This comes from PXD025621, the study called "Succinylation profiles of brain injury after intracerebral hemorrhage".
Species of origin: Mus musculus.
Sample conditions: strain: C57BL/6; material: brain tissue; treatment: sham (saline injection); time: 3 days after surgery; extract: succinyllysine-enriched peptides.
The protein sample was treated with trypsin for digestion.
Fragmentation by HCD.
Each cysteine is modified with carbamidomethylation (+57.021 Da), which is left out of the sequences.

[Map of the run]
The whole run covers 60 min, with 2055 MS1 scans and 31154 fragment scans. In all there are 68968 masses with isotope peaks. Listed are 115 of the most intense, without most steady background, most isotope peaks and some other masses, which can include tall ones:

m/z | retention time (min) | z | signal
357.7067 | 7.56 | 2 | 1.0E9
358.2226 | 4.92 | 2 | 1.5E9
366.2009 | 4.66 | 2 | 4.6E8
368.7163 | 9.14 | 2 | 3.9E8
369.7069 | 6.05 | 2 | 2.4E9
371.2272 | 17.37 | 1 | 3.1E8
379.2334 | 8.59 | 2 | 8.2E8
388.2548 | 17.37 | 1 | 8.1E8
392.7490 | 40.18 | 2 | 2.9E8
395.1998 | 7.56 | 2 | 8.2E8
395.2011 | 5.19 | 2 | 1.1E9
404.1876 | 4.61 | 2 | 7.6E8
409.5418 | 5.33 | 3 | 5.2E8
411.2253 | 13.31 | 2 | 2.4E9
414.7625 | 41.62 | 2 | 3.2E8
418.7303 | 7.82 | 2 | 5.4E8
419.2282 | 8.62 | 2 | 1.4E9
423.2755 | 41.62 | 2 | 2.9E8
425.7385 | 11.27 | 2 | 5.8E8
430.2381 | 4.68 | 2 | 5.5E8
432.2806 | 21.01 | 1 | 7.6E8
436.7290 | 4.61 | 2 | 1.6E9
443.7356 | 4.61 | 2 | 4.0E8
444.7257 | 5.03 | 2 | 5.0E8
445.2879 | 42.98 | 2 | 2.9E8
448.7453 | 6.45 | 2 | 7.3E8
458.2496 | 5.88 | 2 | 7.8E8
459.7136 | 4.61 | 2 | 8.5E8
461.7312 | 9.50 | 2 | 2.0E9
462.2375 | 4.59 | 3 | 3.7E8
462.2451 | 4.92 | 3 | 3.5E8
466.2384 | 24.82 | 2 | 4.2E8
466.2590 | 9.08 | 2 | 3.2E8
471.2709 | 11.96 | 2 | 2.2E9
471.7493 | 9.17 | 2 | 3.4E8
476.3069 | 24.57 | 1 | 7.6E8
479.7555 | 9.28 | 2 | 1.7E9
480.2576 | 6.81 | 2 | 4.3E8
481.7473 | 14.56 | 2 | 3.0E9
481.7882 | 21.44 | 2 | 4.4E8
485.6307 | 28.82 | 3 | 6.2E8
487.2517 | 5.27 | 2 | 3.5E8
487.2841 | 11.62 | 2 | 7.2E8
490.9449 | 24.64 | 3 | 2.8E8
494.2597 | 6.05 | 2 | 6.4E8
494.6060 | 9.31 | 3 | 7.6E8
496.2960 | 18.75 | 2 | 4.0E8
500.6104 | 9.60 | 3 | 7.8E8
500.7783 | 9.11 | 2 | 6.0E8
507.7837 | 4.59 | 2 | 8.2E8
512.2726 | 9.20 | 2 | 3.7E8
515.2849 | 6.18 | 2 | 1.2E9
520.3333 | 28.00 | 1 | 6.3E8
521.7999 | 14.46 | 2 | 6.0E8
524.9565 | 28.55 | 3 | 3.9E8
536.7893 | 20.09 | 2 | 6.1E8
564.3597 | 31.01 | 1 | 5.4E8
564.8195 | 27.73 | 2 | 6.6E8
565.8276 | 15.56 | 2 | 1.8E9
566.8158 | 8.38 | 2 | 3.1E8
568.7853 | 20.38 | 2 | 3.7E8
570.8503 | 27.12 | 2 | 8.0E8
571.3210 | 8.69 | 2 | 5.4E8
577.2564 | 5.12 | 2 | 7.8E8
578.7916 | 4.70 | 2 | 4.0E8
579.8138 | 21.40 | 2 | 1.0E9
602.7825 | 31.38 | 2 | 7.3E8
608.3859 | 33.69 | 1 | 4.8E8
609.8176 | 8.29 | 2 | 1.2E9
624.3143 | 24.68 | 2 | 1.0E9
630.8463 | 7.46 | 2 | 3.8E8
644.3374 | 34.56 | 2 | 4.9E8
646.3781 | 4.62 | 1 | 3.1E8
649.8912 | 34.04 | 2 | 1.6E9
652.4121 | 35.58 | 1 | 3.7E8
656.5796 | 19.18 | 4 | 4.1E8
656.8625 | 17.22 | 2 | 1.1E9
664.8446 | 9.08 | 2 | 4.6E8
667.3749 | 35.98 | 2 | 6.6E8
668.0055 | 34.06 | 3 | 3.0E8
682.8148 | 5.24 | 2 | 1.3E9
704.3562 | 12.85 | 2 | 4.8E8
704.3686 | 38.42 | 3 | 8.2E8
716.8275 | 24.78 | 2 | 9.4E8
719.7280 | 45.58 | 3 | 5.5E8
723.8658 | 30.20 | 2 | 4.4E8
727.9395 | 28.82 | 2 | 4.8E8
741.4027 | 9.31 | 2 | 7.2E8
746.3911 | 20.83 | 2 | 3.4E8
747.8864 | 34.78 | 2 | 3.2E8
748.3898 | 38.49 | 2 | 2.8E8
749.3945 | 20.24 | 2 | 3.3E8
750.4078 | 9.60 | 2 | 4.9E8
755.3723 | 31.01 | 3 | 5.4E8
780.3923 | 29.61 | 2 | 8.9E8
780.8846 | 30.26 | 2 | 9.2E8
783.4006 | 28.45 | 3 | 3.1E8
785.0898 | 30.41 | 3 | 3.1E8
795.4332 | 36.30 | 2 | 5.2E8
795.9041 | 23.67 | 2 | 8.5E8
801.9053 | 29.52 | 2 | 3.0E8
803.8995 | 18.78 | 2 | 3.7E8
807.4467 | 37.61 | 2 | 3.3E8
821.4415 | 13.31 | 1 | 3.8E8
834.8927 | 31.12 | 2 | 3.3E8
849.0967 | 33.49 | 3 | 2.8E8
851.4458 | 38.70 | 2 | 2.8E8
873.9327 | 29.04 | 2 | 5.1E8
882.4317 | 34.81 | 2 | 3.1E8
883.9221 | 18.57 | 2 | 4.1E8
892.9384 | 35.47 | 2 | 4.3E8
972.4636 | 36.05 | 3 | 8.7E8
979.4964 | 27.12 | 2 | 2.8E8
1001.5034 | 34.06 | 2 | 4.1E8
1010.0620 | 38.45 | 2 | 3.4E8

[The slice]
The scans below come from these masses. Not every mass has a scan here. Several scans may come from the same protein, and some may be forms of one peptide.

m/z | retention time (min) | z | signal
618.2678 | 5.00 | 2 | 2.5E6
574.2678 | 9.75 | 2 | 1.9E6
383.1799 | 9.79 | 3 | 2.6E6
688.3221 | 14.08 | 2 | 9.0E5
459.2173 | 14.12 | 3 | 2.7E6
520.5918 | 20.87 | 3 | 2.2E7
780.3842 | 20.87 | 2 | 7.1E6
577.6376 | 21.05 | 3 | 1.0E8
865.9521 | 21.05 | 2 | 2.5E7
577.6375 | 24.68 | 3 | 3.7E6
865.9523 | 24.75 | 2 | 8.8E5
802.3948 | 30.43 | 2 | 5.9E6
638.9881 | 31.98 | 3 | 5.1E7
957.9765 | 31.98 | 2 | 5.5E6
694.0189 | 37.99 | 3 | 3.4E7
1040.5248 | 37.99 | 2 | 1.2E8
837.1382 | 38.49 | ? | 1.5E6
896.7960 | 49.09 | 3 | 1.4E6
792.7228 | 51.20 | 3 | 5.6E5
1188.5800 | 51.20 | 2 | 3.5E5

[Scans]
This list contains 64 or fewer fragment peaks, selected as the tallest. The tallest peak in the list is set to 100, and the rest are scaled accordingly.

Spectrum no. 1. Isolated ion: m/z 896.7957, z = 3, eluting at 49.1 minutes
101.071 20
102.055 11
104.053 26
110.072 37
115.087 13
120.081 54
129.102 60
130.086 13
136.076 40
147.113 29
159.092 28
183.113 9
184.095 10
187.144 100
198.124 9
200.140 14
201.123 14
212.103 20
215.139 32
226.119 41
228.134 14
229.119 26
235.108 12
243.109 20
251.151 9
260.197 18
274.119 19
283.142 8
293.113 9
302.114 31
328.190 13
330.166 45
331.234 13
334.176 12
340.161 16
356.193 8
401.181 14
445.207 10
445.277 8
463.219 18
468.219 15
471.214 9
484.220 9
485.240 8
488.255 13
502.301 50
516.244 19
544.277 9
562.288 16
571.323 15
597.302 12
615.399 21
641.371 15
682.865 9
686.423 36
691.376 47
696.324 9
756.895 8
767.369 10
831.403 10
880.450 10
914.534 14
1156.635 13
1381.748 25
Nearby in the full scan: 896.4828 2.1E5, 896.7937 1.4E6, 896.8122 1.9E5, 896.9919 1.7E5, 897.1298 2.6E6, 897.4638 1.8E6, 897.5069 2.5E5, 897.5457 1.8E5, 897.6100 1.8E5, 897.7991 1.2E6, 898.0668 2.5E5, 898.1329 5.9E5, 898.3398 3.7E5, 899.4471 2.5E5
Peptide: TIDWVSFVEVMPQNQK[Succinyl]AIGNALK
Certainty: confident, 99%
Peaks accounted for: 187.144 (a2), 129.102 (y1-H2O), 120.081 (imm(F)), 502.301 (y5), 691.376 (y12(2+)), 330.166 (b3), 226.119 (int(PQ)), 686.423 (y7), 215.139 (b2), 302.114 (int(DW)), 147.113 (y1), 159.092 (imm(W)), 229.119 (int(ID)), 104.053 (imm(M)), 1381.748 (y12), 101.071 (imm(Q)), 243.109 (int(QN)), 516.244 (b4), 274.119 (int(DW-CO)), 463.219 (int(SFVE)), 260.197 (y2), 340.161 (int(PQN)), 468.219 (int(PQNQ)), 401.181 (int(DWV)), 914.534 (y8), 201.123 (int(ID-CO)), 130.086 (y1-NH3), 1156.635 (y10), 331.234 (y3), 597.302 (b5-H2O), 334.176 (int(VSF)), 235.108 (int(SF)), 102.055 (imm(E)), 767.369 (int(PQNQK[Succinyl]A)), 831.403 (b7-H2O), 198.124 (int(PQ-CO)), 682.865 (y12-NH3(2+)), 356.193 (int(AIGN)), 445.277 (y4), 756.895 (y13(2+))

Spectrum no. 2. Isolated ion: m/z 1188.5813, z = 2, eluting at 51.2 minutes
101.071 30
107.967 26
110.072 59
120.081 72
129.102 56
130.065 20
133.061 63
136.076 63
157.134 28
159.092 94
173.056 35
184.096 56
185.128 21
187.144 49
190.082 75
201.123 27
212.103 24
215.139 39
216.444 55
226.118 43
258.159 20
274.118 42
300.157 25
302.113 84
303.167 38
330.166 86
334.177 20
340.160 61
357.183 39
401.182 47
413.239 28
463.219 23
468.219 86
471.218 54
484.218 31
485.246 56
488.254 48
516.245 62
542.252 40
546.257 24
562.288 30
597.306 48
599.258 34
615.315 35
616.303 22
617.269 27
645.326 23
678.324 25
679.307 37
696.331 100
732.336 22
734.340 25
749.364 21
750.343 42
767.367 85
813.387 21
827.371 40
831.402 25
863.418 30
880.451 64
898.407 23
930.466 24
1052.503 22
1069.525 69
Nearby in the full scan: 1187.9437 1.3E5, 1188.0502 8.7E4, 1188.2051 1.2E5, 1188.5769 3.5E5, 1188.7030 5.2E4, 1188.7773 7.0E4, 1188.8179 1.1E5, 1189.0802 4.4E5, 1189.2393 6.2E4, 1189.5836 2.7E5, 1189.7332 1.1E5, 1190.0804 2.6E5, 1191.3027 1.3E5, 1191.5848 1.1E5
Peptide: TIDWVSFVEVMPQNQK[Succinyl]AIGN
Certainty: tentative, 40%
Other contenders: anything else (tentative, 60%)
Peaks accounted for: 696.331 (int(PQNQK[Succinyl])), 159.092 (imm(W)), 468.219 (int(PQNQ)), 330.166 (b3), 767.367 (int(PQNQK[Succinyl]A)), 190.082 (y2), 120.081 (imm(F)), 1069.525 (y9), 133.061 (y1), 516.245 (b4), 340.160 (int(PQN)), 471.218 (int(NQK[Succinyl])), 187.144 (a2), 488.254 (a4), 597.306 (b5-H2O), 401.182 (int(DWV)), 215.139 (b2), 303.167 (y3), 615.315 (b5), 173.056 (y2-NH3), 101.071 (imm(Q)), 413.239 (int(K[Succinyl]AI)), 831.402 (b7-H2O), 930.466 (b8-H2O), 463.219 (int(SFVE)), 1052.503 (y9-NH3), 334.177 (int(VSF))

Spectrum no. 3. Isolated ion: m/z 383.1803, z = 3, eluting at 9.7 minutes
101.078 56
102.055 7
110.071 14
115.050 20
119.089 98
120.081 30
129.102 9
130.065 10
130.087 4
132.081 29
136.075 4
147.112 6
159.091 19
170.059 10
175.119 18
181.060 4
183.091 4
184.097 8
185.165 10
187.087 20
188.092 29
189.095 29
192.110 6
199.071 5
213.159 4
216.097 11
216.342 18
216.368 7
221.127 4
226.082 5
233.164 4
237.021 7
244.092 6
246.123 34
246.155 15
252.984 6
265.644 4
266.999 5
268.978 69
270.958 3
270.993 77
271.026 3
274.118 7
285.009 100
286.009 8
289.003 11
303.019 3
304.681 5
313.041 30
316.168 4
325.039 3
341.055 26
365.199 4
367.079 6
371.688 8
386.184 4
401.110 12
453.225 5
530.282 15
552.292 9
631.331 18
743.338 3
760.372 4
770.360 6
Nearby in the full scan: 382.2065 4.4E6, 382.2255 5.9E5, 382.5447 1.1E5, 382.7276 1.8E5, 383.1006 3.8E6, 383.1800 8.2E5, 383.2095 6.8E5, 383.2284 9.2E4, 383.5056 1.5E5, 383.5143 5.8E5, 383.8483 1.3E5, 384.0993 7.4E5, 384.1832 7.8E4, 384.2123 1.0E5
Peptide: SWNETFHAR
Certainty: confident, 99%
Peaks accounted for: 246.123 (a2), 120.081 (imm(F)), 159.091 (imm(W)), 175.119 (y1), 631.331 (y5), 530.282 (y4), 246.155 (y2), 110.071 (imm(H)), 371.688 (y6-H2O(2+)), 102.055 (imm(E)), 274.118 (b2), 192.110 (y3(2+)), 760.372 (y6), 316.168 (y5(2+)), 265.644 (y4(2+)), 743.338 (y6-NH3)

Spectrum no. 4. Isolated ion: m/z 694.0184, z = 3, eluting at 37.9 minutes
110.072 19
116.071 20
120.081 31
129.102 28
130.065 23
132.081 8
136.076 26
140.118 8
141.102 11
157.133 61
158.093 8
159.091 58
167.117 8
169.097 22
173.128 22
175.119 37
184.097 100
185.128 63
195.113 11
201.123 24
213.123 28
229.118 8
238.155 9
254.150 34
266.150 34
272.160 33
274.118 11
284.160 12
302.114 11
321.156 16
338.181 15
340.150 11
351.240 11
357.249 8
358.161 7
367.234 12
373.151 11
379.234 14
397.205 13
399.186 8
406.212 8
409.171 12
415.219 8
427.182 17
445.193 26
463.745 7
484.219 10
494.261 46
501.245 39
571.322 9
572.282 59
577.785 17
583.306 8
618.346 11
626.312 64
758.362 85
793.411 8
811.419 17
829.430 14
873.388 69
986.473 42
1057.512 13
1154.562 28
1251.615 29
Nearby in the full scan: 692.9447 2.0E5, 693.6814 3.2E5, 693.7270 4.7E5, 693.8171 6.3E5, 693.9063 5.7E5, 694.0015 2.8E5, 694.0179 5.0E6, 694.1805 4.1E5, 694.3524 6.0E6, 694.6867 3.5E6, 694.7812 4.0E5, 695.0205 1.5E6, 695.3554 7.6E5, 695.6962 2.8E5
Peptide: LASLSEK[Succinyl]PPAIDWAYYR
Certainty: confident, 99%
Peaks accounted for: 758.362 (y5), 873.388 (y6), 626.312 (y10(2+)), 185.128 (b2), 157.133 (a2), 572.282 (y4), 159.091 (imm(W)), 494.261 (int(K[Succinyl]PPA)), 986.473 (y7), 501.245 (y3), 175.119 (y1), 266.150 (int(PPA)), 254.150 (b3-H2O), 272.160 (b3), 1251.615 (y10), 1154.562 (y9), 136.076 (imm(Y)), 445.193 (int(SEK[Succinyl])), 201.123 (int(SL)), 169.097 (int(PA)), 173.128 (int(SL-CO)), 427.182 (int(SEK[Succinyl]-H2O)), 811.419 (b7-H2O), 577.785 (y9(2+)), 321.156 (y2-NH3), 338.181 (y2), 829.430 (b7), 379.234 (int(PPAI)), 397.205 (int(PAID)), 1057.512 (y8), 367.234 (b4-H2O), 274.118 (int(DW-CO)), 373.151 (int(DWA)), 340.150 (int(EK[Succinyl]-H2O)), 141.102 (int(PA-CO)), 302.114 (int(DW)), 195.113 (int(PP)), 484.219 (y3-NH3), 406.212 (b7-H2O(2+)), 167.117 (b2-H2O), 415.219 (b7(2+)), 583.306 (b6-H2O), 158.093 (y1-NH3), 229.118 (int(ID)), 358.161 (int(EK[Succinyl])), 463.745 (b8(2+))

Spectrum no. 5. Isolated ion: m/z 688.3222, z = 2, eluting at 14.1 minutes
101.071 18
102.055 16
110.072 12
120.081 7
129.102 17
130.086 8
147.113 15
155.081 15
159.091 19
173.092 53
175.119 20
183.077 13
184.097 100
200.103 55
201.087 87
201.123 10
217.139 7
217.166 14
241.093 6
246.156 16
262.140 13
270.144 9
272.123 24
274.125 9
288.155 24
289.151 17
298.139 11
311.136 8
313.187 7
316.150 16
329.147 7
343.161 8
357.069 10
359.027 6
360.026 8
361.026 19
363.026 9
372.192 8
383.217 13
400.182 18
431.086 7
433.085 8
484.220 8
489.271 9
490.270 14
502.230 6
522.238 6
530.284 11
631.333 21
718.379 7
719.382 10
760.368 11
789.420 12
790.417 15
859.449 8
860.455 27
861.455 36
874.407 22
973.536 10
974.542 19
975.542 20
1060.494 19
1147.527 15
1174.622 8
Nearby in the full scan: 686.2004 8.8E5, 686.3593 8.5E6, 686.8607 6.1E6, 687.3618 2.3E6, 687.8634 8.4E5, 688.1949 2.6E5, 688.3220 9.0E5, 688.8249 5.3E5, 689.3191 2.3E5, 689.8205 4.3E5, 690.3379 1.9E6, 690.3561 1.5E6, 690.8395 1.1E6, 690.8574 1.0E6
Against scan 3, the neutral mass is about 228.11 Da heavier. The peaks in common include that scan's y1, y2, y4, y5 and y6. Shifted by that mass: scan 3's b2 to 502.230 (b3 here).
Peptide: K[Succinyl]SWNETFHAR
Certainty: fairly confident, 90%
Peaks accounted for: 288.155 (a2), 631.333 (y5), 175.119 (y1), 1060.494 (y8), 159.091 (imm(W)), 316.150 (b2), 246.156 (y2), 102.055 (imm(E)), 1147.527 (y9), 383.217 (y3), 110.072 (imm(H)), 530.284 (y4), 298.139 (b2-H2O), 760.368 (y6), 201.123 (a1), 484.220 (b3-H2O), 120.081 (imm(F)), 522.238 (y8-NH3(2+)), 502.230 (b3)

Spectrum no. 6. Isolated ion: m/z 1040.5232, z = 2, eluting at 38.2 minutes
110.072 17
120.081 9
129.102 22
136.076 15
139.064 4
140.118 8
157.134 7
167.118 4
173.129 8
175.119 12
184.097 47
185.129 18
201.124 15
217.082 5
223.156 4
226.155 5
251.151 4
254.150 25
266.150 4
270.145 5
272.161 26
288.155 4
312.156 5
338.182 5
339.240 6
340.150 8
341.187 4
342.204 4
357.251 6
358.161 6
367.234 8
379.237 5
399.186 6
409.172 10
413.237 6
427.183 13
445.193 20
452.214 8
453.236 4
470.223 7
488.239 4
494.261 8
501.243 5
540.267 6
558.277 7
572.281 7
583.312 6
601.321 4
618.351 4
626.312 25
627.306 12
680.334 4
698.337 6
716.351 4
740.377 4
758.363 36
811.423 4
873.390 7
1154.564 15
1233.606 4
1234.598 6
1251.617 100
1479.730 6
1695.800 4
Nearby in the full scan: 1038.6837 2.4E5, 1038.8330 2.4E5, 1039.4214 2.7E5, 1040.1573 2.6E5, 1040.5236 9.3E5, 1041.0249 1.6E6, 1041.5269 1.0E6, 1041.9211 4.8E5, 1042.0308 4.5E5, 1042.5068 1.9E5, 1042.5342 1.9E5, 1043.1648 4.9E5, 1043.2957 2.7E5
The same neutral mass as scan 4, at another charge and at about the same time. Recurring here: that scan's y2, y3, y4, y5, y6, y9, y10 and y10(2+).
Peptide: LASLSEK[Succinyl]PPAIDWAYYR
Certainty: confident, 99%
Peaks accounted for: 1251.617 (y10), 758.363 (y5), 272.161 (b3), 254.150 (b3-H2O), 626.312 (y10(2+)), 445.193 (int(SEK[Succinyl])), 185.129 (b2), 201.124 (int(SL)), 136.076 (imm(Y)), 1154.564 (y9), 427.183 (int(SEK[Succinyl]-H2O)), 175.119 (y1), 173.129 (int(SL-CO)), 494.261 (int(K[Succinyl]PPA)), 340.150 (int(EK[Succinyl]-H2O)), 367.234 (b4-H2O), 873.390 (y6), 157.134 (a2), 572.281 (y4), 558.277 (int(LSEK[Succinyl])), 583.312 (b6-H2O), 358.161 (int(EK[Succinyl])), 1234.598 (y10-NH3), 1479.730 (y11), 338.182 (y2), 379.237 (int(PPAI)), 270.145 (int(SLS-H2O)), 217.082 (int(SE)), 501.243 (y3), 288.155 (int(SLS)), 811.423 (b7-H2O), 266.150 (int(PPA)), 1695.800 (y13), 1233.606 (y10-H2O), 167.118 (b2-H2O), 601.321 (b6)

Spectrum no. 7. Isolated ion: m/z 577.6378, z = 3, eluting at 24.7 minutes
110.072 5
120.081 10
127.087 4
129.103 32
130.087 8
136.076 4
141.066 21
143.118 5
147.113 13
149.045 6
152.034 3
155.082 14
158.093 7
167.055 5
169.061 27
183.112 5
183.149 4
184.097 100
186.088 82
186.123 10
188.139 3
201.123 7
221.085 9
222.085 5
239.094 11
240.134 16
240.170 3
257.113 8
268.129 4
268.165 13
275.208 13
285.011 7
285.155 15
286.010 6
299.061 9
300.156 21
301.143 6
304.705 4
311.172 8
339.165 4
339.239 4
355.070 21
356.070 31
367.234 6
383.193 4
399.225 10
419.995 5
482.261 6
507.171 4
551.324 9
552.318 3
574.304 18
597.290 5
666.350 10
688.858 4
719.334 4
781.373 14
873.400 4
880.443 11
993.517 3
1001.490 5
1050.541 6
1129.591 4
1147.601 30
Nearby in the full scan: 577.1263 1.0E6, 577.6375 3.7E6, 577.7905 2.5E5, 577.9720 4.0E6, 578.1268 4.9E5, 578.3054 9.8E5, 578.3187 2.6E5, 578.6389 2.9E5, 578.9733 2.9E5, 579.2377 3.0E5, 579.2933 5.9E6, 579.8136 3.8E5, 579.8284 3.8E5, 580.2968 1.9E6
Peptide: ANVAK[Succinyl]PGLVDDFEKK
Certainty: confident, 99%
Peaks accounted for: 186.088 (b2), 129.103 (y1-H2O), 1147.601 (y10), 169.061 (b2-NH3), 574.304 (y10(2+)), 285.155 (b3), 781.373 (y6), 275.208 (y2), 147.113 (y1), 268.165 (int(PGL)), 880.443 (y7), 120.081 (imm(F)), 399.225 (int(VAK[Succinyl])), 666.350 (y5), 551.324 (y4), 130.087 (y1-NH3), 158.093 (a2), 367.234 (int(PGLV)), 482.261 (int(PGLVD)), 1050.541 (y9), 597.290 (int(PGLVDD)), 268.129 (b3-NH3), 383.193 (int(K[Succinyl]PG)), 339.165 (b4-NH3), 507.171 (int(DDFE)), 1129.591 (y10-H2O), 993.517 (y8)

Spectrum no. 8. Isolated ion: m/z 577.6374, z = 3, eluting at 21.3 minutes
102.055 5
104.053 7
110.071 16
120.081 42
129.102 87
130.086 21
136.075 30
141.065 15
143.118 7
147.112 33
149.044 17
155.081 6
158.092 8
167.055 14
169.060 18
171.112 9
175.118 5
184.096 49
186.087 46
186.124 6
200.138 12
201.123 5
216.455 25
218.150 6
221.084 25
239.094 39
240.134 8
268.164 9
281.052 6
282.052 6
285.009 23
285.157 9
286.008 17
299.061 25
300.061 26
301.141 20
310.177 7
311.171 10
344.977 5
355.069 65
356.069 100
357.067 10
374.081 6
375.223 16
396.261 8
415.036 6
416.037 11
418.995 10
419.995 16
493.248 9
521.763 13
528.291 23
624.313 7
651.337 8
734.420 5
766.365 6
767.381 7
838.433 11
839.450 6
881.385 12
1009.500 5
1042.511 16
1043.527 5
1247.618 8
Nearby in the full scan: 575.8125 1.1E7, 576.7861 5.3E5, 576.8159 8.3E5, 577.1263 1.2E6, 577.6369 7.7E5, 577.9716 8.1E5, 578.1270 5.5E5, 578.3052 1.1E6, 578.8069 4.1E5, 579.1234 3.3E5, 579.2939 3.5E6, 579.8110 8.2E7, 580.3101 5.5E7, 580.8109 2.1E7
The same precursor as scan 7, but 3 min earlier. A modification may sit on another residue here, which would move the fragments between the two sites. The peaks in common include scan 7's b2, b3 and y1.
Peptide: ANVAKPGLVDDFEK[Succinyl]K
Certainty: confident, 99%
Peaks accounted for: 129.102 (y1-H2O), 186.087 (b2), 120.081 (imm(F)), 147.112 (y1), 130.086 (y1-NH3), 169.060 (b2-NH3), 375.223 (y2), 881.385 (y6), 311.171 (b7-NH3(2+)), 285.157 (b3), 268.164 (int(PGL)), 396.261 (int(VAKP)), 158.092 (a2), 1247.618 (y10), 651.337 (y4), 624.313 (y10(2+)), 766.365 (y5), 734.420 (b8-NH3), 102.055 (imm(E))

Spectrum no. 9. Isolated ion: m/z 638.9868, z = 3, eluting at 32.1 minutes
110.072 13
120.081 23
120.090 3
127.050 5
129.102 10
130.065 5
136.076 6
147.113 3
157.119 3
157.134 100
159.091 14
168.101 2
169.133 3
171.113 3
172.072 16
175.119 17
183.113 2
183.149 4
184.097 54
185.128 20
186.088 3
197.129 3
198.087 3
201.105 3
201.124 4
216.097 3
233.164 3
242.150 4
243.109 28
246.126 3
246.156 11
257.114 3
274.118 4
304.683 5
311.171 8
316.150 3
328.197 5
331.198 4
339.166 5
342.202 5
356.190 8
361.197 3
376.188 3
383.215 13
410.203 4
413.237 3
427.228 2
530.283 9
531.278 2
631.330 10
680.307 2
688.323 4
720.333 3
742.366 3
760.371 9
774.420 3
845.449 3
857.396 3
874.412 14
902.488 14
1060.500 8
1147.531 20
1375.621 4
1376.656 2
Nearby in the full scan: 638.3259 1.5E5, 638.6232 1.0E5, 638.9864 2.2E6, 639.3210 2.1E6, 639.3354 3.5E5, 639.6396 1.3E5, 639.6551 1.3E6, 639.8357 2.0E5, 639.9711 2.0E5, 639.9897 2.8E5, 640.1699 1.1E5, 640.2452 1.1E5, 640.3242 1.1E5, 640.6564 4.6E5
Compared with scan 5, this peptide measures about 539.31 Da heavier. Recurring here: that scan's y1, y2, y3, y4, y5, y6, y8 and y9.
Peptide: AIGNALK[Succinyl]SWNETFHAR
Certainty: confident, 99%
Peaks accounted for: 157.134 (a2), 243.109 (int(GNA)), 120.081 (imm(F)), 1147.531 (y9), 185.128 (b2), 175.119 (y1), 172.072 (int(GN)), 159.091 (imm(W)), 874.412 (y7), 110.072 (imm(H)), 383.215 (y3), 246.156 (y2), 631.330 (y5), 530.283 (y4), 760.371 (y6), 356.190 (b4), 1060.500 (y8), 342.202 (int(LK[Succinyl])), 328.197 (a4), 339.166 (b4-NH3), 688.323 (y10(2+)), 274.118 (int(SW)), 410.203 (b5-NH3), 242.150 (b3), 413.237 (int(ALK[Succinyl])), 186.088 (int(NA)), 857.396 (y7-NH3), 316.150 (int(K[Succinyl]S)), 742.366 (y6-H2O), 171.113 (int(IG)), 427.228 (b5)

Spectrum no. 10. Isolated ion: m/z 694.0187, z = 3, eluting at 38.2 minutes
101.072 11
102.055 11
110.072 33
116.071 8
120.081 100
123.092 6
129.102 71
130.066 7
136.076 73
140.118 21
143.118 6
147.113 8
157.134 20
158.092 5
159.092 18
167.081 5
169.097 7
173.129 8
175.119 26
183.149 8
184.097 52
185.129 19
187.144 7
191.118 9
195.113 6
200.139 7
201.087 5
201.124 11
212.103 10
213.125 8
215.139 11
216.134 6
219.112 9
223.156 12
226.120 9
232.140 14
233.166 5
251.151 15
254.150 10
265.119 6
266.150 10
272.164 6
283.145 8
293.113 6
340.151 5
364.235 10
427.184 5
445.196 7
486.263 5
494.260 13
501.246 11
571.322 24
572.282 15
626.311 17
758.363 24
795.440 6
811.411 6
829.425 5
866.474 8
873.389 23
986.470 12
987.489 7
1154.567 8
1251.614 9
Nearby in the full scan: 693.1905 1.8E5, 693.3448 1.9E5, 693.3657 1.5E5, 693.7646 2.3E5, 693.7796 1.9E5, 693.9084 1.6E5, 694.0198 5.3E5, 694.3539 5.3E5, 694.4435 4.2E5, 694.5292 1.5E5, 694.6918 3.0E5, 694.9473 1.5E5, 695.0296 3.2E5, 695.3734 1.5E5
Same precursor as scan 4 and at about the same time. Shared peaks include scan 4's y3, y4, y5, y6, y7, y9, y10 and y10(2+).
Peptide: LASLSEK[Succinyl]PPAIDWAYYR
Certainty: confident, 99%
Peaks accounted for: 136.076 (imm(Y)), 175.119 (y1), 758.363 (y5), 873.389 (y6), 157.134 (a2), 185.129 (b2), 159.092 (imm(W)), 626.311 (y10(2+)), 572.282 (y4), 494.260 (int(K[Succinyl]PPA)), 986.470 (y7), 102.055 (imm(E)), 501.246 (y3), 266.150 (int(PPA)), 254.150 (b3-H2O), 1251.614 (y10), 1154.567 (y9), 445.196 (int(SEK[Succinyl])), 272.164 (b3), 811.411 (b7-H2O), 427.184 (int(SEK[Succinyl]-H2O)), 158.092 (y1-NH3), 829.425 (b7)

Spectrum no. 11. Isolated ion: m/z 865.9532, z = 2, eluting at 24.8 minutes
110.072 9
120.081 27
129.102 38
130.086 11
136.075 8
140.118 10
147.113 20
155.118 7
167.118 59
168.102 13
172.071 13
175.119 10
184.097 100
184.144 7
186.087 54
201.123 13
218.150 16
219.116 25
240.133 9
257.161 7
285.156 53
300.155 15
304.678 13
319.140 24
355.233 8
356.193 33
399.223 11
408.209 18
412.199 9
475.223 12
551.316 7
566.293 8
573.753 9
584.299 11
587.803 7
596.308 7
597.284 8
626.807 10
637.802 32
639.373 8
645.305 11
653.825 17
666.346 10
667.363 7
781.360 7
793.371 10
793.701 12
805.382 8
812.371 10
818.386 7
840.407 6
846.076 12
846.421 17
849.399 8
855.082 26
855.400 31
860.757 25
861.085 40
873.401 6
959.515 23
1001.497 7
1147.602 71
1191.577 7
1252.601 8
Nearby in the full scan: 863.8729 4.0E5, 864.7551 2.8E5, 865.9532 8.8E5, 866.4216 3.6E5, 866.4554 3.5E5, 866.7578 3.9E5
The same neutral mass as scan 7, at another charge and at about the same time. Recurring here: scan 7's b2, b3, y1, y4, y5 and y10.
Peptide: ANVAK[Succinyl]PGLVDDFEKK
Certainty: confident, 99%
Peaks accounted for: 1147.602 (y10), 186.087 (b2), 285.156 (b3), 129.102 (y1-H2O), 356.193 (b4), 120.081 (imm(F)), 147.113 (y1), 130.086 (y1-NH3), 399.223 (int(VAK[Succinyl])), 584.299 (b5), 666.346 (y5), 597.284 (int(PGLVDD)), 566.293 (b5-H2O), 257.161 (a3), 551.316 (y4)

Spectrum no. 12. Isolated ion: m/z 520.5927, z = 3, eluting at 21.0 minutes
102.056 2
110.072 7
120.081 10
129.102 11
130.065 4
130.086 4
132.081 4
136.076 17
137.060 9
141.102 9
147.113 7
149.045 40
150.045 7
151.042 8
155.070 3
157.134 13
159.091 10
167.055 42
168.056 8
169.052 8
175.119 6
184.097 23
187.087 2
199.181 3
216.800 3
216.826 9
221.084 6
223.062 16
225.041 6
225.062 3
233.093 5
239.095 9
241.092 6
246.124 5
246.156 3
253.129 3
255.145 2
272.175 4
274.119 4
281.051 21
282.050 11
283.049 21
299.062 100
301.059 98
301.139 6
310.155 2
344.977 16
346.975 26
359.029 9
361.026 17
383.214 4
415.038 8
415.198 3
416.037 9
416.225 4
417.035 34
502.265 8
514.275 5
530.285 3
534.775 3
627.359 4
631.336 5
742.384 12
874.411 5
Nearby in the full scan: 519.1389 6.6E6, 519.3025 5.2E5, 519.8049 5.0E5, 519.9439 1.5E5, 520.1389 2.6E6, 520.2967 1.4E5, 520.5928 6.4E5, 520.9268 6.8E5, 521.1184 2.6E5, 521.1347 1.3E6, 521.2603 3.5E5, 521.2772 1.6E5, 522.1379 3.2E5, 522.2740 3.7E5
Peptide: ALK[Succinyl]SWNETFHAR
Certainty: tentative, 40%
Other contenders: anything else (tentative, 60%)
Peaks accounted for: 157.134 (a2), 120.081 (imm(F)), 159.091 (imm(W)), 110.072 (imm(H)), 175.119 (y1), 874.411 (y7), 631.336 (y5), 383.214 (y3), 530.285 (y4), 246.156 (y2), 102.056 (imm(E))

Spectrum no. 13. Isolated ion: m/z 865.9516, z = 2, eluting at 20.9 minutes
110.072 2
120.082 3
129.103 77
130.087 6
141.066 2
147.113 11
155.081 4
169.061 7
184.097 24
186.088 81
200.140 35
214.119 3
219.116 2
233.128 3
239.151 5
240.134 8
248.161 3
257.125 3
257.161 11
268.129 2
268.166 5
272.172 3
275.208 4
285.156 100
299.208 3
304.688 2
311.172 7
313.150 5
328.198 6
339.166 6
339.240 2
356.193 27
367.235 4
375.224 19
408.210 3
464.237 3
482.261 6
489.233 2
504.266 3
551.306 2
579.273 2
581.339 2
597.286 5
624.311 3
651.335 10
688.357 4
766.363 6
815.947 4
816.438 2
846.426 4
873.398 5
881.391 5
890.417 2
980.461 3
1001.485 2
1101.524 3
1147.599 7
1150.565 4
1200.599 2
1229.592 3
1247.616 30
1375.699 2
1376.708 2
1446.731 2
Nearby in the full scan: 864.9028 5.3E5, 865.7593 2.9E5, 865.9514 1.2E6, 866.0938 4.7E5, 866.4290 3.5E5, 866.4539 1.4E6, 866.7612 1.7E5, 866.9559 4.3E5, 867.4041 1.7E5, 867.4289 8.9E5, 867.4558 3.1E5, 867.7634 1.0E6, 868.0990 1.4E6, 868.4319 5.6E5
The same neutral mass as scan 8, at another charge and at about the same time. Recurring here: scan 8's b3, y1, y2, y4, y5, y6, y10 and y10(2+).
Peptide: ANVAKPGLVDDFEK[Succinyl]K
Certainty: confident, 99%
Peaks accounted for: 285.156 (b3), 186.088 (b2), 129.103 (y1-H2O), 200.140 (int(AK)), 1247.616 (y10), 356.193 (b4), 375.224 (y2), 257.161 (a3), 147.113 (y1), 651.335 (y4), 169.061 (b2-NH3), 311.172 (b7-NH3(2+)), 766.363 (y5), 328.198 (a4), 339.166 (b4-NH3), 482.261 (int(PGLVD)), 130.087 (y1-NH3), 268.166 (int(PGL)), 881.391 (y6), 597.286 (int(PGLVDD)), 1150.565 (y9), 688.357 (y11(2+)), 367.235 (int(PGLV)), 155.081 (int(PG)), 214.119 (int(NV)), 980.461 (y7), 504.266 (y3), 624.311 (y10(2+)), 120.082 (imm(F)), 299.208 (int(VAK)), 1376.708 (y11 iso1), 268.129 (b3-NH3), 1375.699 (y11), 581.339 (b6)

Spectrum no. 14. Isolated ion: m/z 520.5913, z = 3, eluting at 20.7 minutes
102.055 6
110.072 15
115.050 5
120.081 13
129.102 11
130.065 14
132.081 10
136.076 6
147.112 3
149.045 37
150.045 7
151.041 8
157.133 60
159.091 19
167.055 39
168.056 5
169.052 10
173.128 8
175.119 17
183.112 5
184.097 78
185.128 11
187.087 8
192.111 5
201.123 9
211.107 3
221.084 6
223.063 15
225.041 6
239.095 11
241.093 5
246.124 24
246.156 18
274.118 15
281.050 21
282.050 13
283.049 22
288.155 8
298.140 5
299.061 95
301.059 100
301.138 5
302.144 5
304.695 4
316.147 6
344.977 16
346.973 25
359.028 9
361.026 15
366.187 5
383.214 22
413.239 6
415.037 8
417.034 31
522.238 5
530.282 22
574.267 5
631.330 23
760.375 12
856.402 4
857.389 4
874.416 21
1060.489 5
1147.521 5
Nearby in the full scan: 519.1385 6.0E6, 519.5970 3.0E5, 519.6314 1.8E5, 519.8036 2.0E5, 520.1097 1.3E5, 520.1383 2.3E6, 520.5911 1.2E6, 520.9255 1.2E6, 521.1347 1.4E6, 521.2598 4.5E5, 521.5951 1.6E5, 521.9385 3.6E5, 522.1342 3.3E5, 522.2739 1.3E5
Against scan 5, this peptide measures about 184.12 Da heavier. Shared peaks include scan 5's y1, y2, y3, y4, y5, y6, y8 and y9.
Peptide: ALK[Succinyl]SWNETFHAR
Certainty: fairly confident, 90%
Peaks accounted for: 157.133 (a2), 631.330 (y5), 530.282 (y4), 383.214 (y3), 874.416 (y7), 159.091 (imm(W)), 246.156 (y2), 175.119 (y1), 110.072 (imm(H)), 120.081 (imm(F)), 760.375 (y6), 185.128 (b2), 102.055 (imm(E)), 413.239 (b3), 1060.489 (y8), 522.238 (y8-NH3(2+)), 192.111 (y3(2+)), 1147.521 (y9), 366.187 (y3-NH3), 574.267 (y9(2+)), 857.389 (y7-NH3), 856.402 (y7-H2O)

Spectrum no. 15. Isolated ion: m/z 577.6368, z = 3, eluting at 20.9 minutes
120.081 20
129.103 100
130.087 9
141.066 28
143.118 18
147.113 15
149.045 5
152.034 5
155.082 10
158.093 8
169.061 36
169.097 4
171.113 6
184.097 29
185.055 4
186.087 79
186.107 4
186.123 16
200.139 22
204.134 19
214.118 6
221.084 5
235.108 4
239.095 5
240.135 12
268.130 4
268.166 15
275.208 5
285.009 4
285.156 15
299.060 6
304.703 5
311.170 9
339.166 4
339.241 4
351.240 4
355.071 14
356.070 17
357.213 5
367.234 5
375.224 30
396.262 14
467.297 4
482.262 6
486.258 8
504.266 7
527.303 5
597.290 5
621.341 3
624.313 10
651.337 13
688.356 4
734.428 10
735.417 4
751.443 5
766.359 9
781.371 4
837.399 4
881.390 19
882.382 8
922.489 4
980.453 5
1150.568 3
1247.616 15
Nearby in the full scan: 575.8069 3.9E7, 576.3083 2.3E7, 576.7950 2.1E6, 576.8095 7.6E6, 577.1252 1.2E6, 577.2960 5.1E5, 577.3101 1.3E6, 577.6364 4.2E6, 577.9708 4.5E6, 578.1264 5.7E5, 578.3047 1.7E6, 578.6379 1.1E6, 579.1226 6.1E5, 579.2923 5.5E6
The same neutral mass as scan 13, at another charge and at about the same time. The peaks in common include scan 13's y4, y5, y6, y7, y9, y10, y10(2+) and y11(2+).
Peptide: ANVAKPGLVDDFEK[Succinyl]K
Certainty: confident, 99%
Peaks accounted for: 129.103 (y1-H2O), 186.087 (b2), 169.061 (b2-NH3), 375.224 (y2), 200.139 (int(AK)), 120.081 (imm(F)), 881.390 (y6), 143.118 (int(VA-CO)), 186.123 (int(NV-CO)), 268.166 (int(PGL)), 147.113 (y1), 285.156 (b3), 1247.616 (y10), 396.262 (int(VAKP)), 651.337 (y4), 624.313 (y10(2+)), 734.428 (b8-NH3), 155.082 (int(PG)), 311.170 (b7-NH3(2+)), 766.359 (y5), 130.087 (y1-NH3), 158.093 (a2), 486.258 (y3-H2O), 504.266 (y3), 482.262 (int(PGLVD)), 214.118 (int(NV)), 171.113 (int(VA)), 980.453 (y7), 367.234 (int(PGLV)), 751.443 (b8), 357.213 (y2-H2O), 597.290 (int(PGLVDD)), 268.130 (b3-NH3), 339.166 (b4-NH3), 688.356 (y11(2+)), 621.341 (b7-NH3), 1150.568 (y9)

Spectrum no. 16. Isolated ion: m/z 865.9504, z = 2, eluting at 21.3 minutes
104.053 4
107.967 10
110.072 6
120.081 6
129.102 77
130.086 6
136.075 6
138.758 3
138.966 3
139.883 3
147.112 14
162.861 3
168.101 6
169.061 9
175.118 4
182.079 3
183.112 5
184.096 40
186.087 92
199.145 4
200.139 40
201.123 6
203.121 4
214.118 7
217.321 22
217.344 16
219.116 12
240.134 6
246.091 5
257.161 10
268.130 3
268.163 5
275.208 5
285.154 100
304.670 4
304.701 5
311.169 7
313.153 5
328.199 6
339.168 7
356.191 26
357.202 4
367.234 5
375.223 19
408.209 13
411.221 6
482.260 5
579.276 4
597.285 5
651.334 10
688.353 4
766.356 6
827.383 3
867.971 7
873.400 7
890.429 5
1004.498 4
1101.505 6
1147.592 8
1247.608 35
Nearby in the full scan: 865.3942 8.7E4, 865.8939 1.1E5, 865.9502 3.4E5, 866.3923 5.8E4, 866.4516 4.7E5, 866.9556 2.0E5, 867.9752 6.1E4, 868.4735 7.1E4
Same neutral mass as scan 15, in a different charge state and at about the same time. Shared peaks include that scan's b2, b3, y1, y2, y4, y5, y10 and y11(2+).
Peptide: ANVAKPGLVDDFEK[Succinyl]K
Certainty: confident, 99%
Peaks accounted for: 285.154 (b3), 186.087 (b2), 129.102 (y1-H2O), 200.139 (int(AK)), 1247.608 (y10), 356.191 (b4), 375.223 (y2), 147.112 (y1), 257.161 (a3), 651.334 (y4), 169.061 (b2-NH3), 339.168 (b4-NH3), 311.169 (b7-NH3(2+)), 214.118 (int(NV)), 130.086 (y1-NH3), 766.356 (y5), 120.081 (imm(F)), 328.199 (a4), 268.163 (int(PGL)), 597.285 (int(PGLVDD)), 482.260 (int(PGLVD)), 367.234 (int(PGLV)), 688.353 (y11(2+)), 268.130 (b3-NH3)

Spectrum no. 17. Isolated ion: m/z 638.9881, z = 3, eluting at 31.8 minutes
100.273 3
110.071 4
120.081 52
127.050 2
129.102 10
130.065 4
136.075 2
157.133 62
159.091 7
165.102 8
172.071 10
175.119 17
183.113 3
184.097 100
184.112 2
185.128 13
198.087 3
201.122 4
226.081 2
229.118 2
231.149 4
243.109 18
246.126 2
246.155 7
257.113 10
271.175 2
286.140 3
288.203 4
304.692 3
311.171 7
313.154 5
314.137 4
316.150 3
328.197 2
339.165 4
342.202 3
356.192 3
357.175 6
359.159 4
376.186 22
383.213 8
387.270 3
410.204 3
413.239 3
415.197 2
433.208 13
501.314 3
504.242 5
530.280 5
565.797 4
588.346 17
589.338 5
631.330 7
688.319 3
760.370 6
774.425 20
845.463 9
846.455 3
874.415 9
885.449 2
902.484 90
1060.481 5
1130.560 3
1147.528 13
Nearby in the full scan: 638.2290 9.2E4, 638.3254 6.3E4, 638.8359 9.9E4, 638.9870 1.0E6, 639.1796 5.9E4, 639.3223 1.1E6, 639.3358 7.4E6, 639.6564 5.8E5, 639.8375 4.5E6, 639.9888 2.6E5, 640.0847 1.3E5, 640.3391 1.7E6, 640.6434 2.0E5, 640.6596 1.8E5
Same precursor as scan 9 and at about the same time. The peaks in common include that scan's y3, y4, y5, y6, y7, y8, y9 and y10(2+).
Peptide: AIGNALK[Succinyl]SWNETFHAR
Certainty: confident, 99%
Peaks accounted for: 157.133 (a2), 120.081 (imm(F)), 243.109 (int(GNA)), 175.119 (y1), 1147.528 (y9), 185.128 (b2), 874.415 (y7), 383.213 (y3), 159.091 (imm(W)), 246.155 (y2), 631.330 (y5), 760.370 (y6), 530.280 (y4), 1060.481 (y8), 339.165 (b4-NH3), 110.071 (imm(H)), 356.192 (b4), 688.319 (y10(2+)), 410.204 (b5-NH3), 413.239 (int(ALK[Succinyl])), 328.197 (a4)

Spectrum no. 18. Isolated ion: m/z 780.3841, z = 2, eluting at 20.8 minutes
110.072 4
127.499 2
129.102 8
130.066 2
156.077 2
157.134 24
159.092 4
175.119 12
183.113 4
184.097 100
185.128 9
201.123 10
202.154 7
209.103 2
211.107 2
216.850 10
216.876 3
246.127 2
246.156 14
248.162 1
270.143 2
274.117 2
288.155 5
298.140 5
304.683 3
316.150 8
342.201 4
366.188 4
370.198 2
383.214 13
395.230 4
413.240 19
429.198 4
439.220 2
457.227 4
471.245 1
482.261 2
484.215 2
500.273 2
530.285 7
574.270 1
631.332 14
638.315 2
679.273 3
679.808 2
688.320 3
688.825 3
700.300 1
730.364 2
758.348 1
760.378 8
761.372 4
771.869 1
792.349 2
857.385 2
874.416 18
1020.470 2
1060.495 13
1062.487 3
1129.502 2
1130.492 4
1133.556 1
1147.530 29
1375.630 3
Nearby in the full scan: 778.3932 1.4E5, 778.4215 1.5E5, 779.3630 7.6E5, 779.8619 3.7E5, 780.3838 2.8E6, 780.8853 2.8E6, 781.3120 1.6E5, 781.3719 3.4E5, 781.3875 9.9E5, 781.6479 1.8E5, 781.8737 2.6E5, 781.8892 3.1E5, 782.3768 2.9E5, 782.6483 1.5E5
Same neutral mass as scan 14, in a different charge state and at about the same time. Recurring here: that scan's y3, y4, y5, y6, y7, y8, y9 and y9(2+).
Peptide: ALK[Succinyl]SWNETFHAR
Certainty: fairly confident, 90%
Peaks accounted for: 1147.530 (y9), 157.134 (a2), 413.240 (b3), 874.416 (y7), 246.156 (y2), 631.332 (y5), 1060.495 (y8), 383.214 (y3), 175.119 (y1), 185.128 (b2), 316.150 (int(K[Succinyl]S)), 760.378 (y6), 530.285 (y4), 298.140 (int(K[Succinyl]S-H2O)), 288.155 (int(K[Succinyl]S-CO)), 342.201 (int(LK[Succinyl])), 429.198 (y7-NH3(2+)), 1130.492 (y9-NH3), 159.092 (imm(W)), 395.230 (b3-H2O), 366.188 (y3-NH3), 110.072 (imm(H)), 688.825 (y10(2+) iso1), 688.320 (y10(2+)), 1375.630 (y10), 500.273 (b4), 482.261 (b4-H2O), 679.808 (y10-NH3(2+)), 857.385 (y7-NH3), 274.117 (int(SW)), 209.103 (int(HA)), 574.270 (y9(2+)), 771.869 (precursor-NH3(2+))

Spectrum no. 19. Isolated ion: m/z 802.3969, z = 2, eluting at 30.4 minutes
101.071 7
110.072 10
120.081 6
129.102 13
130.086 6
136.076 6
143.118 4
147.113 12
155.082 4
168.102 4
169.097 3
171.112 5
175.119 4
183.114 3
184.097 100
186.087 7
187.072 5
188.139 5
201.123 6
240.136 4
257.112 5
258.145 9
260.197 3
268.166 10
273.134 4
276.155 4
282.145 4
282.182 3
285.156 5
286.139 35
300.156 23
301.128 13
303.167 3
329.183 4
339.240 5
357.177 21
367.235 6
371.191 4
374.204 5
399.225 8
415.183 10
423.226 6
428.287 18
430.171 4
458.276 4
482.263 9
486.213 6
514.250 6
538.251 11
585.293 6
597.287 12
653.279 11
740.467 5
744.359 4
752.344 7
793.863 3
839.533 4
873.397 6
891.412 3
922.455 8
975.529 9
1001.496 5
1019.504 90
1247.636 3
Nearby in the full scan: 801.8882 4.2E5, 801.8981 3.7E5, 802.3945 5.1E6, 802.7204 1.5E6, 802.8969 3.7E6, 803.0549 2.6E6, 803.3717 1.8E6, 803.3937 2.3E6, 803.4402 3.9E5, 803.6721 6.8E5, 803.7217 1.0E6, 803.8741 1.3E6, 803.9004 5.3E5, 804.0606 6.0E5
Peptide: AN[Deamidated]VAK[Succinyl]PGLVDDFEK
Certainty: fairly confident, 90%
Peaks accounted for: 1019.504 (y9), 286.139 (b3), 357.177 (b4), 129.102 (y1-H2O), 147.113 (y1), 597.287 (int(PGLVDD)), 538.251 (y4), 653.279 (y5), 268.166 (int(PGL)), 258.145 (a3), 482.263 (int(PGLVD)), 922.455 (y8), 399.225 (int(VAK[Succinyl])), 752.344 (y6), 514.250 (int(N[Deamidated]VAK[Succinyl])), 423.226 (y3), 585.293 (b5), 367.235 (int(PGLV)), 120.081 (imm(F)), 130.086 (y1-NH3), 1001.496 (y9-H2O), 187.072 (b2), 329.183 (a4), 276.155 (y2)

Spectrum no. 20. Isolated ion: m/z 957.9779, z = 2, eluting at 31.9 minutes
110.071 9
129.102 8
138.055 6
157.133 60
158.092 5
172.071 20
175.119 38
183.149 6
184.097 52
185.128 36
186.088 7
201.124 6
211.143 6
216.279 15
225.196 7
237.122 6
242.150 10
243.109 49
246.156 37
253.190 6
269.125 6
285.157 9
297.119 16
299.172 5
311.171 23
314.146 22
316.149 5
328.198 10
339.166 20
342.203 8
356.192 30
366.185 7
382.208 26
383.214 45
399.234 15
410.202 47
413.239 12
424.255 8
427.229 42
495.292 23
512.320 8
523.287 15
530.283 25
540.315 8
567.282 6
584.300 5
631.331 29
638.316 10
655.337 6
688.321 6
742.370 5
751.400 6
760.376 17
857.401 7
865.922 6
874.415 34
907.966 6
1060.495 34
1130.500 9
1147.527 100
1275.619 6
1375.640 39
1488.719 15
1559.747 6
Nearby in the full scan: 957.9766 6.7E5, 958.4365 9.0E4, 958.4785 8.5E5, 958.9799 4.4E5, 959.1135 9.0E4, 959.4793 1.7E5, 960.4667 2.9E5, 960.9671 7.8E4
Same neutral mass as scan 17, at another charge and at about the same time. The peaks in common include scan 17's y3, y4, y5, y6, y7, y8, y9 and y10(2+).
Peptide: AIGNALK[Succinyl]SWNETFHAR
Certainty: confident, 99%
Peaks accounted for: 1147.527 (y9), 157.133 (a2), 243.109 (int(GNA)), 410.202 (b5-NH3), 383.214 (y3), 427.229 (b5), 1375.640 (y10), 175.119 (y1), 246.156 (y2), 185.128 (b2), 874.415 (y7), 1060.495 (y8), 356.192 (b4), 631.331 (y5), 530.283 (y4), 339.166 (b4-NH3), 172.071 (int(GN)), 760.376 (y6), 399.234 (a5), 1488.719 (y11), 523.287 (b6-NH3), 413.239 (int(ALK[Succinyl])), 328.198 (a4), 242.150 (b3), 110.071 (imm(H)), 1130.500 (y9-NH3), 285.157 (int(IGN)), 540.315 (b6), 342.203 (int(LK[Succinyl])), 512.320 (a6), 186.088 (int(NA)), 366.185 (y3-NH3), 688.321 (y10(2+)), 751.400 (b7-NH3), 865.922 (y14(2+)), 1559.747 (y12), 158.092 (y1-NH3), 299.172 (int(NAL)), 316.149 (int(K[Succinyl]S))

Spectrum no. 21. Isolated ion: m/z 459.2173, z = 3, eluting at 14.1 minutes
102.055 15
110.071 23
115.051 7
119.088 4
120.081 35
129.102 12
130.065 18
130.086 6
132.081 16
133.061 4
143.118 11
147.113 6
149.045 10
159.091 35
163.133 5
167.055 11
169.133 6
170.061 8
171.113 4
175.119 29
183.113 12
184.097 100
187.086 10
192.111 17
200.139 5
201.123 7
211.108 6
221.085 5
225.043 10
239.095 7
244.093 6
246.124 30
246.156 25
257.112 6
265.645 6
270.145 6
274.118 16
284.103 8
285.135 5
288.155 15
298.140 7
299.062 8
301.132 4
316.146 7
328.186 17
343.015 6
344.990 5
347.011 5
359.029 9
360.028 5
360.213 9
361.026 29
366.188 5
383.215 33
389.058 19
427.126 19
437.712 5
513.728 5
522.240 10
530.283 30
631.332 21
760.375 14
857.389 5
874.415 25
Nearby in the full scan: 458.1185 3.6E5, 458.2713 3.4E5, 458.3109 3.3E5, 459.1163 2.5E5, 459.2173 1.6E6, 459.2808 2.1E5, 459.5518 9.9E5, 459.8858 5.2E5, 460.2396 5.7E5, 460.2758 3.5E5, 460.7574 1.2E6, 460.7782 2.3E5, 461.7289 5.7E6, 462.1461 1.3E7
The same neutral mass as scan 5, in a different charge state and at about the same time. Shared peaks include that scan's b2, y1, y2, y3, y4, y5 and y6.
Peptide: K[Succinyl]SWNETFHAR
Certainty: fairly confident, 90%
Peaks accounted for: 159.091 (imm(W)), 120.081 (imm(F)), 383.215 (y3), 246.124 (int(SW-CO)), 530.283 (y4), 175.119 (y1), 874.415 (y7), 246.156 (y2), 110.071 (imm(H)), 631.332 (y5), 192.111 (y3(2+)), 274.118 (int(SW)), 102.055 (imm(E)), 288.155 (a2), 760.375 (y6), 522.240 (y8-NH3(2+)), 316.146 (b2), 201.123 (a1), 298.140 (b2-H2O), 265.645 (y4(2+)), 244.093 (int(NE)), 857.389 (y7-NH3), 285.135 (int(FH)), 366.188 (y3-NH3), 437.712 (y7(2+)), 301.132 (int(WN))

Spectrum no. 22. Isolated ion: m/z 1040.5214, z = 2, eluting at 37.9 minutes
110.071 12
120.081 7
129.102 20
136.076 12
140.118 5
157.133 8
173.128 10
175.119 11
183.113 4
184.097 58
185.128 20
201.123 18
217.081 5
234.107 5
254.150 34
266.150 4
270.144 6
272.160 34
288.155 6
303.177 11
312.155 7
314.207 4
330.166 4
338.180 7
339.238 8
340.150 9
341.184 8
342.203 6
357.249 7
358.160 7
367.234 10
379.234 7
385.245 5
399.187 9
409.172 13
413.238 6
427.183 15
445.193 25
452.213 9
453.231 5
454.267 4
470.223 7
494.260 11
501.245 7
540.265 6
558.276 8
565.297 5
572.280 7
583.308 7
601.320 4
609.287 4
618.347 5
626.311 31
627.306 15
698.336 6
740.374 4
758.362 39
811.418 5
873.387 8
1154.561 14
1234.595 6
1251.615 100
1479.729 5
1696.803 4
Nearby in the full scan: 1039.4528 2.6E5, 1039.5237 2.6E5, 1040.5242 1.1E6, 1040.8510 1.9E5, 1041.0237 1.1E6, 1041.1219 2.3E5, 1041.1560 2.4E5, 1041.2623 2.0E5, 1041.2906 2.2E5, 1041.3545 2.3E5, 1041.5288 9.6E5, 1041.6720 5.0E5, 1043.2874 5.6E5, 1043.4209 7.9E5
The same precursor as scan 6 and at about the same time. Recurring here: that scan's y3, y4, y5, y6, y9, y10, y10(2+) and y11.
Peptide: LASLSEK[Succinyl]PPAIDWAYYR
Certainty: confident, 99%
Peaks accounted for: 1251.615 (y10), 758.362 (y5), 254.150 (b3-H2O), 272.160 (b3), 626.311 (y10(2+)), 445.193 (int(SEK[Succinyl])), 185.128 (b2), 201.123 (int(SL)), 427.183 (int(SEK[Succinyl]-H2O)), 1154.561 (y9), 136.076 (imm(Y)), 175.119 (y1), 494.260 (int(K[Succinyl]PPA)), 173.128 (int(SL-CO)), 367.234 (b4-H2O), 340.150 (int(EK[Succinyl]-H2O)), 157.133 (a2), 873.387 (y6), 558.276 (int(LSEK[Succinyl])), 338.180 (y2), 379.234 (int(PPAI)), 572.280 (y4), 501.245 (y3), 358.160 (int(EK[Succinyl])), 357.249 (a4), 583.308 (b6-H2O), 312.155 (int(LSE-H2O)), 270.144 (int(SLS-H2O)), 288.155 (int(SLS)), 1234.595 (y10-NH3), 1479.729 (y11), 217.081 (int(SE)), 811.418 (b7-H2O), 385.245 (b4), 266.150 (int(PPA)), 330.166 (int(LSE)), 183.113 (int(SL-H2O)), 601.320 (b6), 454.267 (b5-H2O)

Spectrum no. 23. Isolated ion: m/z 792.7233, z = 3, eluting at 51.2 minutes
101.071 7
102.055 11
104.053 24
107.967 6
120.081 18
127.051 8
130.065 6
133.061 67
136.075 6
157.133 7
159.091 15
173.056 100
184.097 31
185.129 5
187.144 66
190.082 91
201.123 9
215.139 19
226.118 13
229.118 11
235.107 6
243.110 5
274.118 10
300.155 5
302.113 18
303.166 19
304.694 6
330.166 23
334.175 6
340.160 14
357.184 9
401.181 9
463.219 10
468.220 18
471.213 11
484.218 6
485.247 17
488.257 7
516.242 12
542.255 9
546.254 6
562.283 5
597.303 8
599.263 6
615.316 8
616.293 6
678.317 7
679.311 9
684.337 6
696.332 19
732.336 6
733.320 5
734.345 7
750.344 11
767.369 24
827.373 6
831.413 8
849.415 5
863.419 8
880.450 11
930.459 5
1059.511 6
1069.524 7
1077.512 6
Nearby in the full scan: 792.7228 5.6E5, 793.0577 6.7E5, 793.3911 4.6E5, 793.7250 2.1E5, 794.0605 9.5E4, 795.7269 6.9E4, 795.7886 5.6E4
Relative to scan 1, this peptide measures about 312.22 Da lighter. Shared peaks include that scan's b2, b3 and b4. Shifted by that mass: scan 1's y4 to 133.061 (y1 here), y5 to 190.082 (y2 here), y12 to 1069.524 (y9 here).
Peptide: TIDWVSFVEVMPQNQK[Succinyl]AIGN
Certainty: fairly confident, 90%
Peaks accounted for: 173.056 (y2-NH3), 190.082 (y2), 133.061 (y1), 187.144 (a2), 767.369 (int(PQNQK[Succinyl]A)), 104.053 (imm(M)), 330.166 (b3), 696.332 (int(PQNQK[Succinyl])), 303.166 (y3), 215.139 (b2), 120.081 (imm(F)), 302.113 (int(DW)), 468.220 (int(PQNQ)), 159.091 (imm(W)), 340.160 (int(PQN)), 226.118 (int(PQ)), 516.242 (b4), 229.118 (int(ID)), 102.055 (imm(E)), 274.118 (int(DW-CO)), 463.219 (int(SFVE)), 401.181 (int(DWV)), 542.255 (int(NQK[Succinyl]A)), 201.123 (int(ID-CO)), 615.316 (b5), 597.303 (b5-H2O), 101.071 (imm(Q)), 157.133 (int(AI-CO)), 1069.524 (y9), 334.175 (int(VSF)), 684.337 (b6-H2O), 235.107 (int(SF)), 1059.511 (b9-H2O), 300.155 (int(K[Succinyl]A)), 849.415 (b7), 243.110 (int(QN)), 185.129 (int(AI))

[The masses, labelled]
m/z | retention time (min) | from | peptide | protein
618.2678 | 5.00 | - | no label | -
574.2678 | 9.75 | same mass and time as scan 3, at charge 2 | SWNETFHAR | Atp5pd
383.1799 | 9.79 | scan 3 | SWNETFHAR | Atp5pd
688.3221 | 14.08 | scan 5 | K[Succinyl]SWNETFHAR | Atp5pd
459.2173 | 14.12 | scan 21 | K[Succinyl]SWNETFHAR | Atp5pd
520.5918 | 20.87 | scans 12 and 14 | ALK[Succinyl]SWNETFHAR | Atp5pd
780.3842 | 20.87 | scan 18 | ALK[Succinyl]SWNETFHAR | Atp5pd
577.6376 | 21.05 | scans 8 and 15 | ANVAKPGLVDDFEK[Succinyl]K | Atp5pd
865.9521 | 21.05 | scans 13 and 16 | ANVAKPGLVDDFEK[Succinyl]K | Atp5pd
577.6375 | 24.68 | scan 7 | ANVAK[Succinyl]PGLVDDFEKK | Atp5pd
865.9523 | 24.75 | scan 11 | ANVAK[Succinyl]PGLVDDFEKK | Atp5pd
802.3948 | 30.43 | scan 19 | AN[Deamidated]VAK[Succinyl]PGLVDDFEK | Atp5pd
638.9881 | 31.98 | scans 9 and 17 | AIGNALK[Succinyl]SWNETFHAR | Atp5pd
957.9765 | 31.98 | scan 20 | AIGNALK[Succinyl]SWNETFHAR | Atp5pd
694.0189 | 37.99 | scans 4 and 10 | LASLSEK[Succinyl]PPAIDWAYYR | Atp5pd
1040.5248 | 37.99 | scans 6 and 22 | LASLSEK[Succinyl]PPAIDWAYYR | Atp5pd
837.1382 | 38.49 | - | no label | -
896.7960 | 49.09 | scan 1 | TIDWVSFVEVMPQNQK[Succinyl]AIGNALK | Atp5pd
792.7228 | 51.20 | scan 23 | TIDWVSFVEVMPQNQK[Succinyl]AIGN | Atp5pd
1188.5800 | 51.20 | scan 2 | TIDWVSFVEVMPQNQK[Succinyl]AIGN (only a guess) | Atp5pd, if the peptide is right

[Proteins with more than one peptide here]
- Scans 1, 3, 4, 5, 6, 7, 8, 9, 10, 11, 13, 14, 15, 16, 17, 18, 19, 20, 21, 22 and 23: 9 peptides of ATP synthase peripheral stalk subunit d, mitochondrial (Atp5pd, Q9DCX2). These scans cover residues 10-73 of its 161 residues. Scans 2 and 12 may belong here too.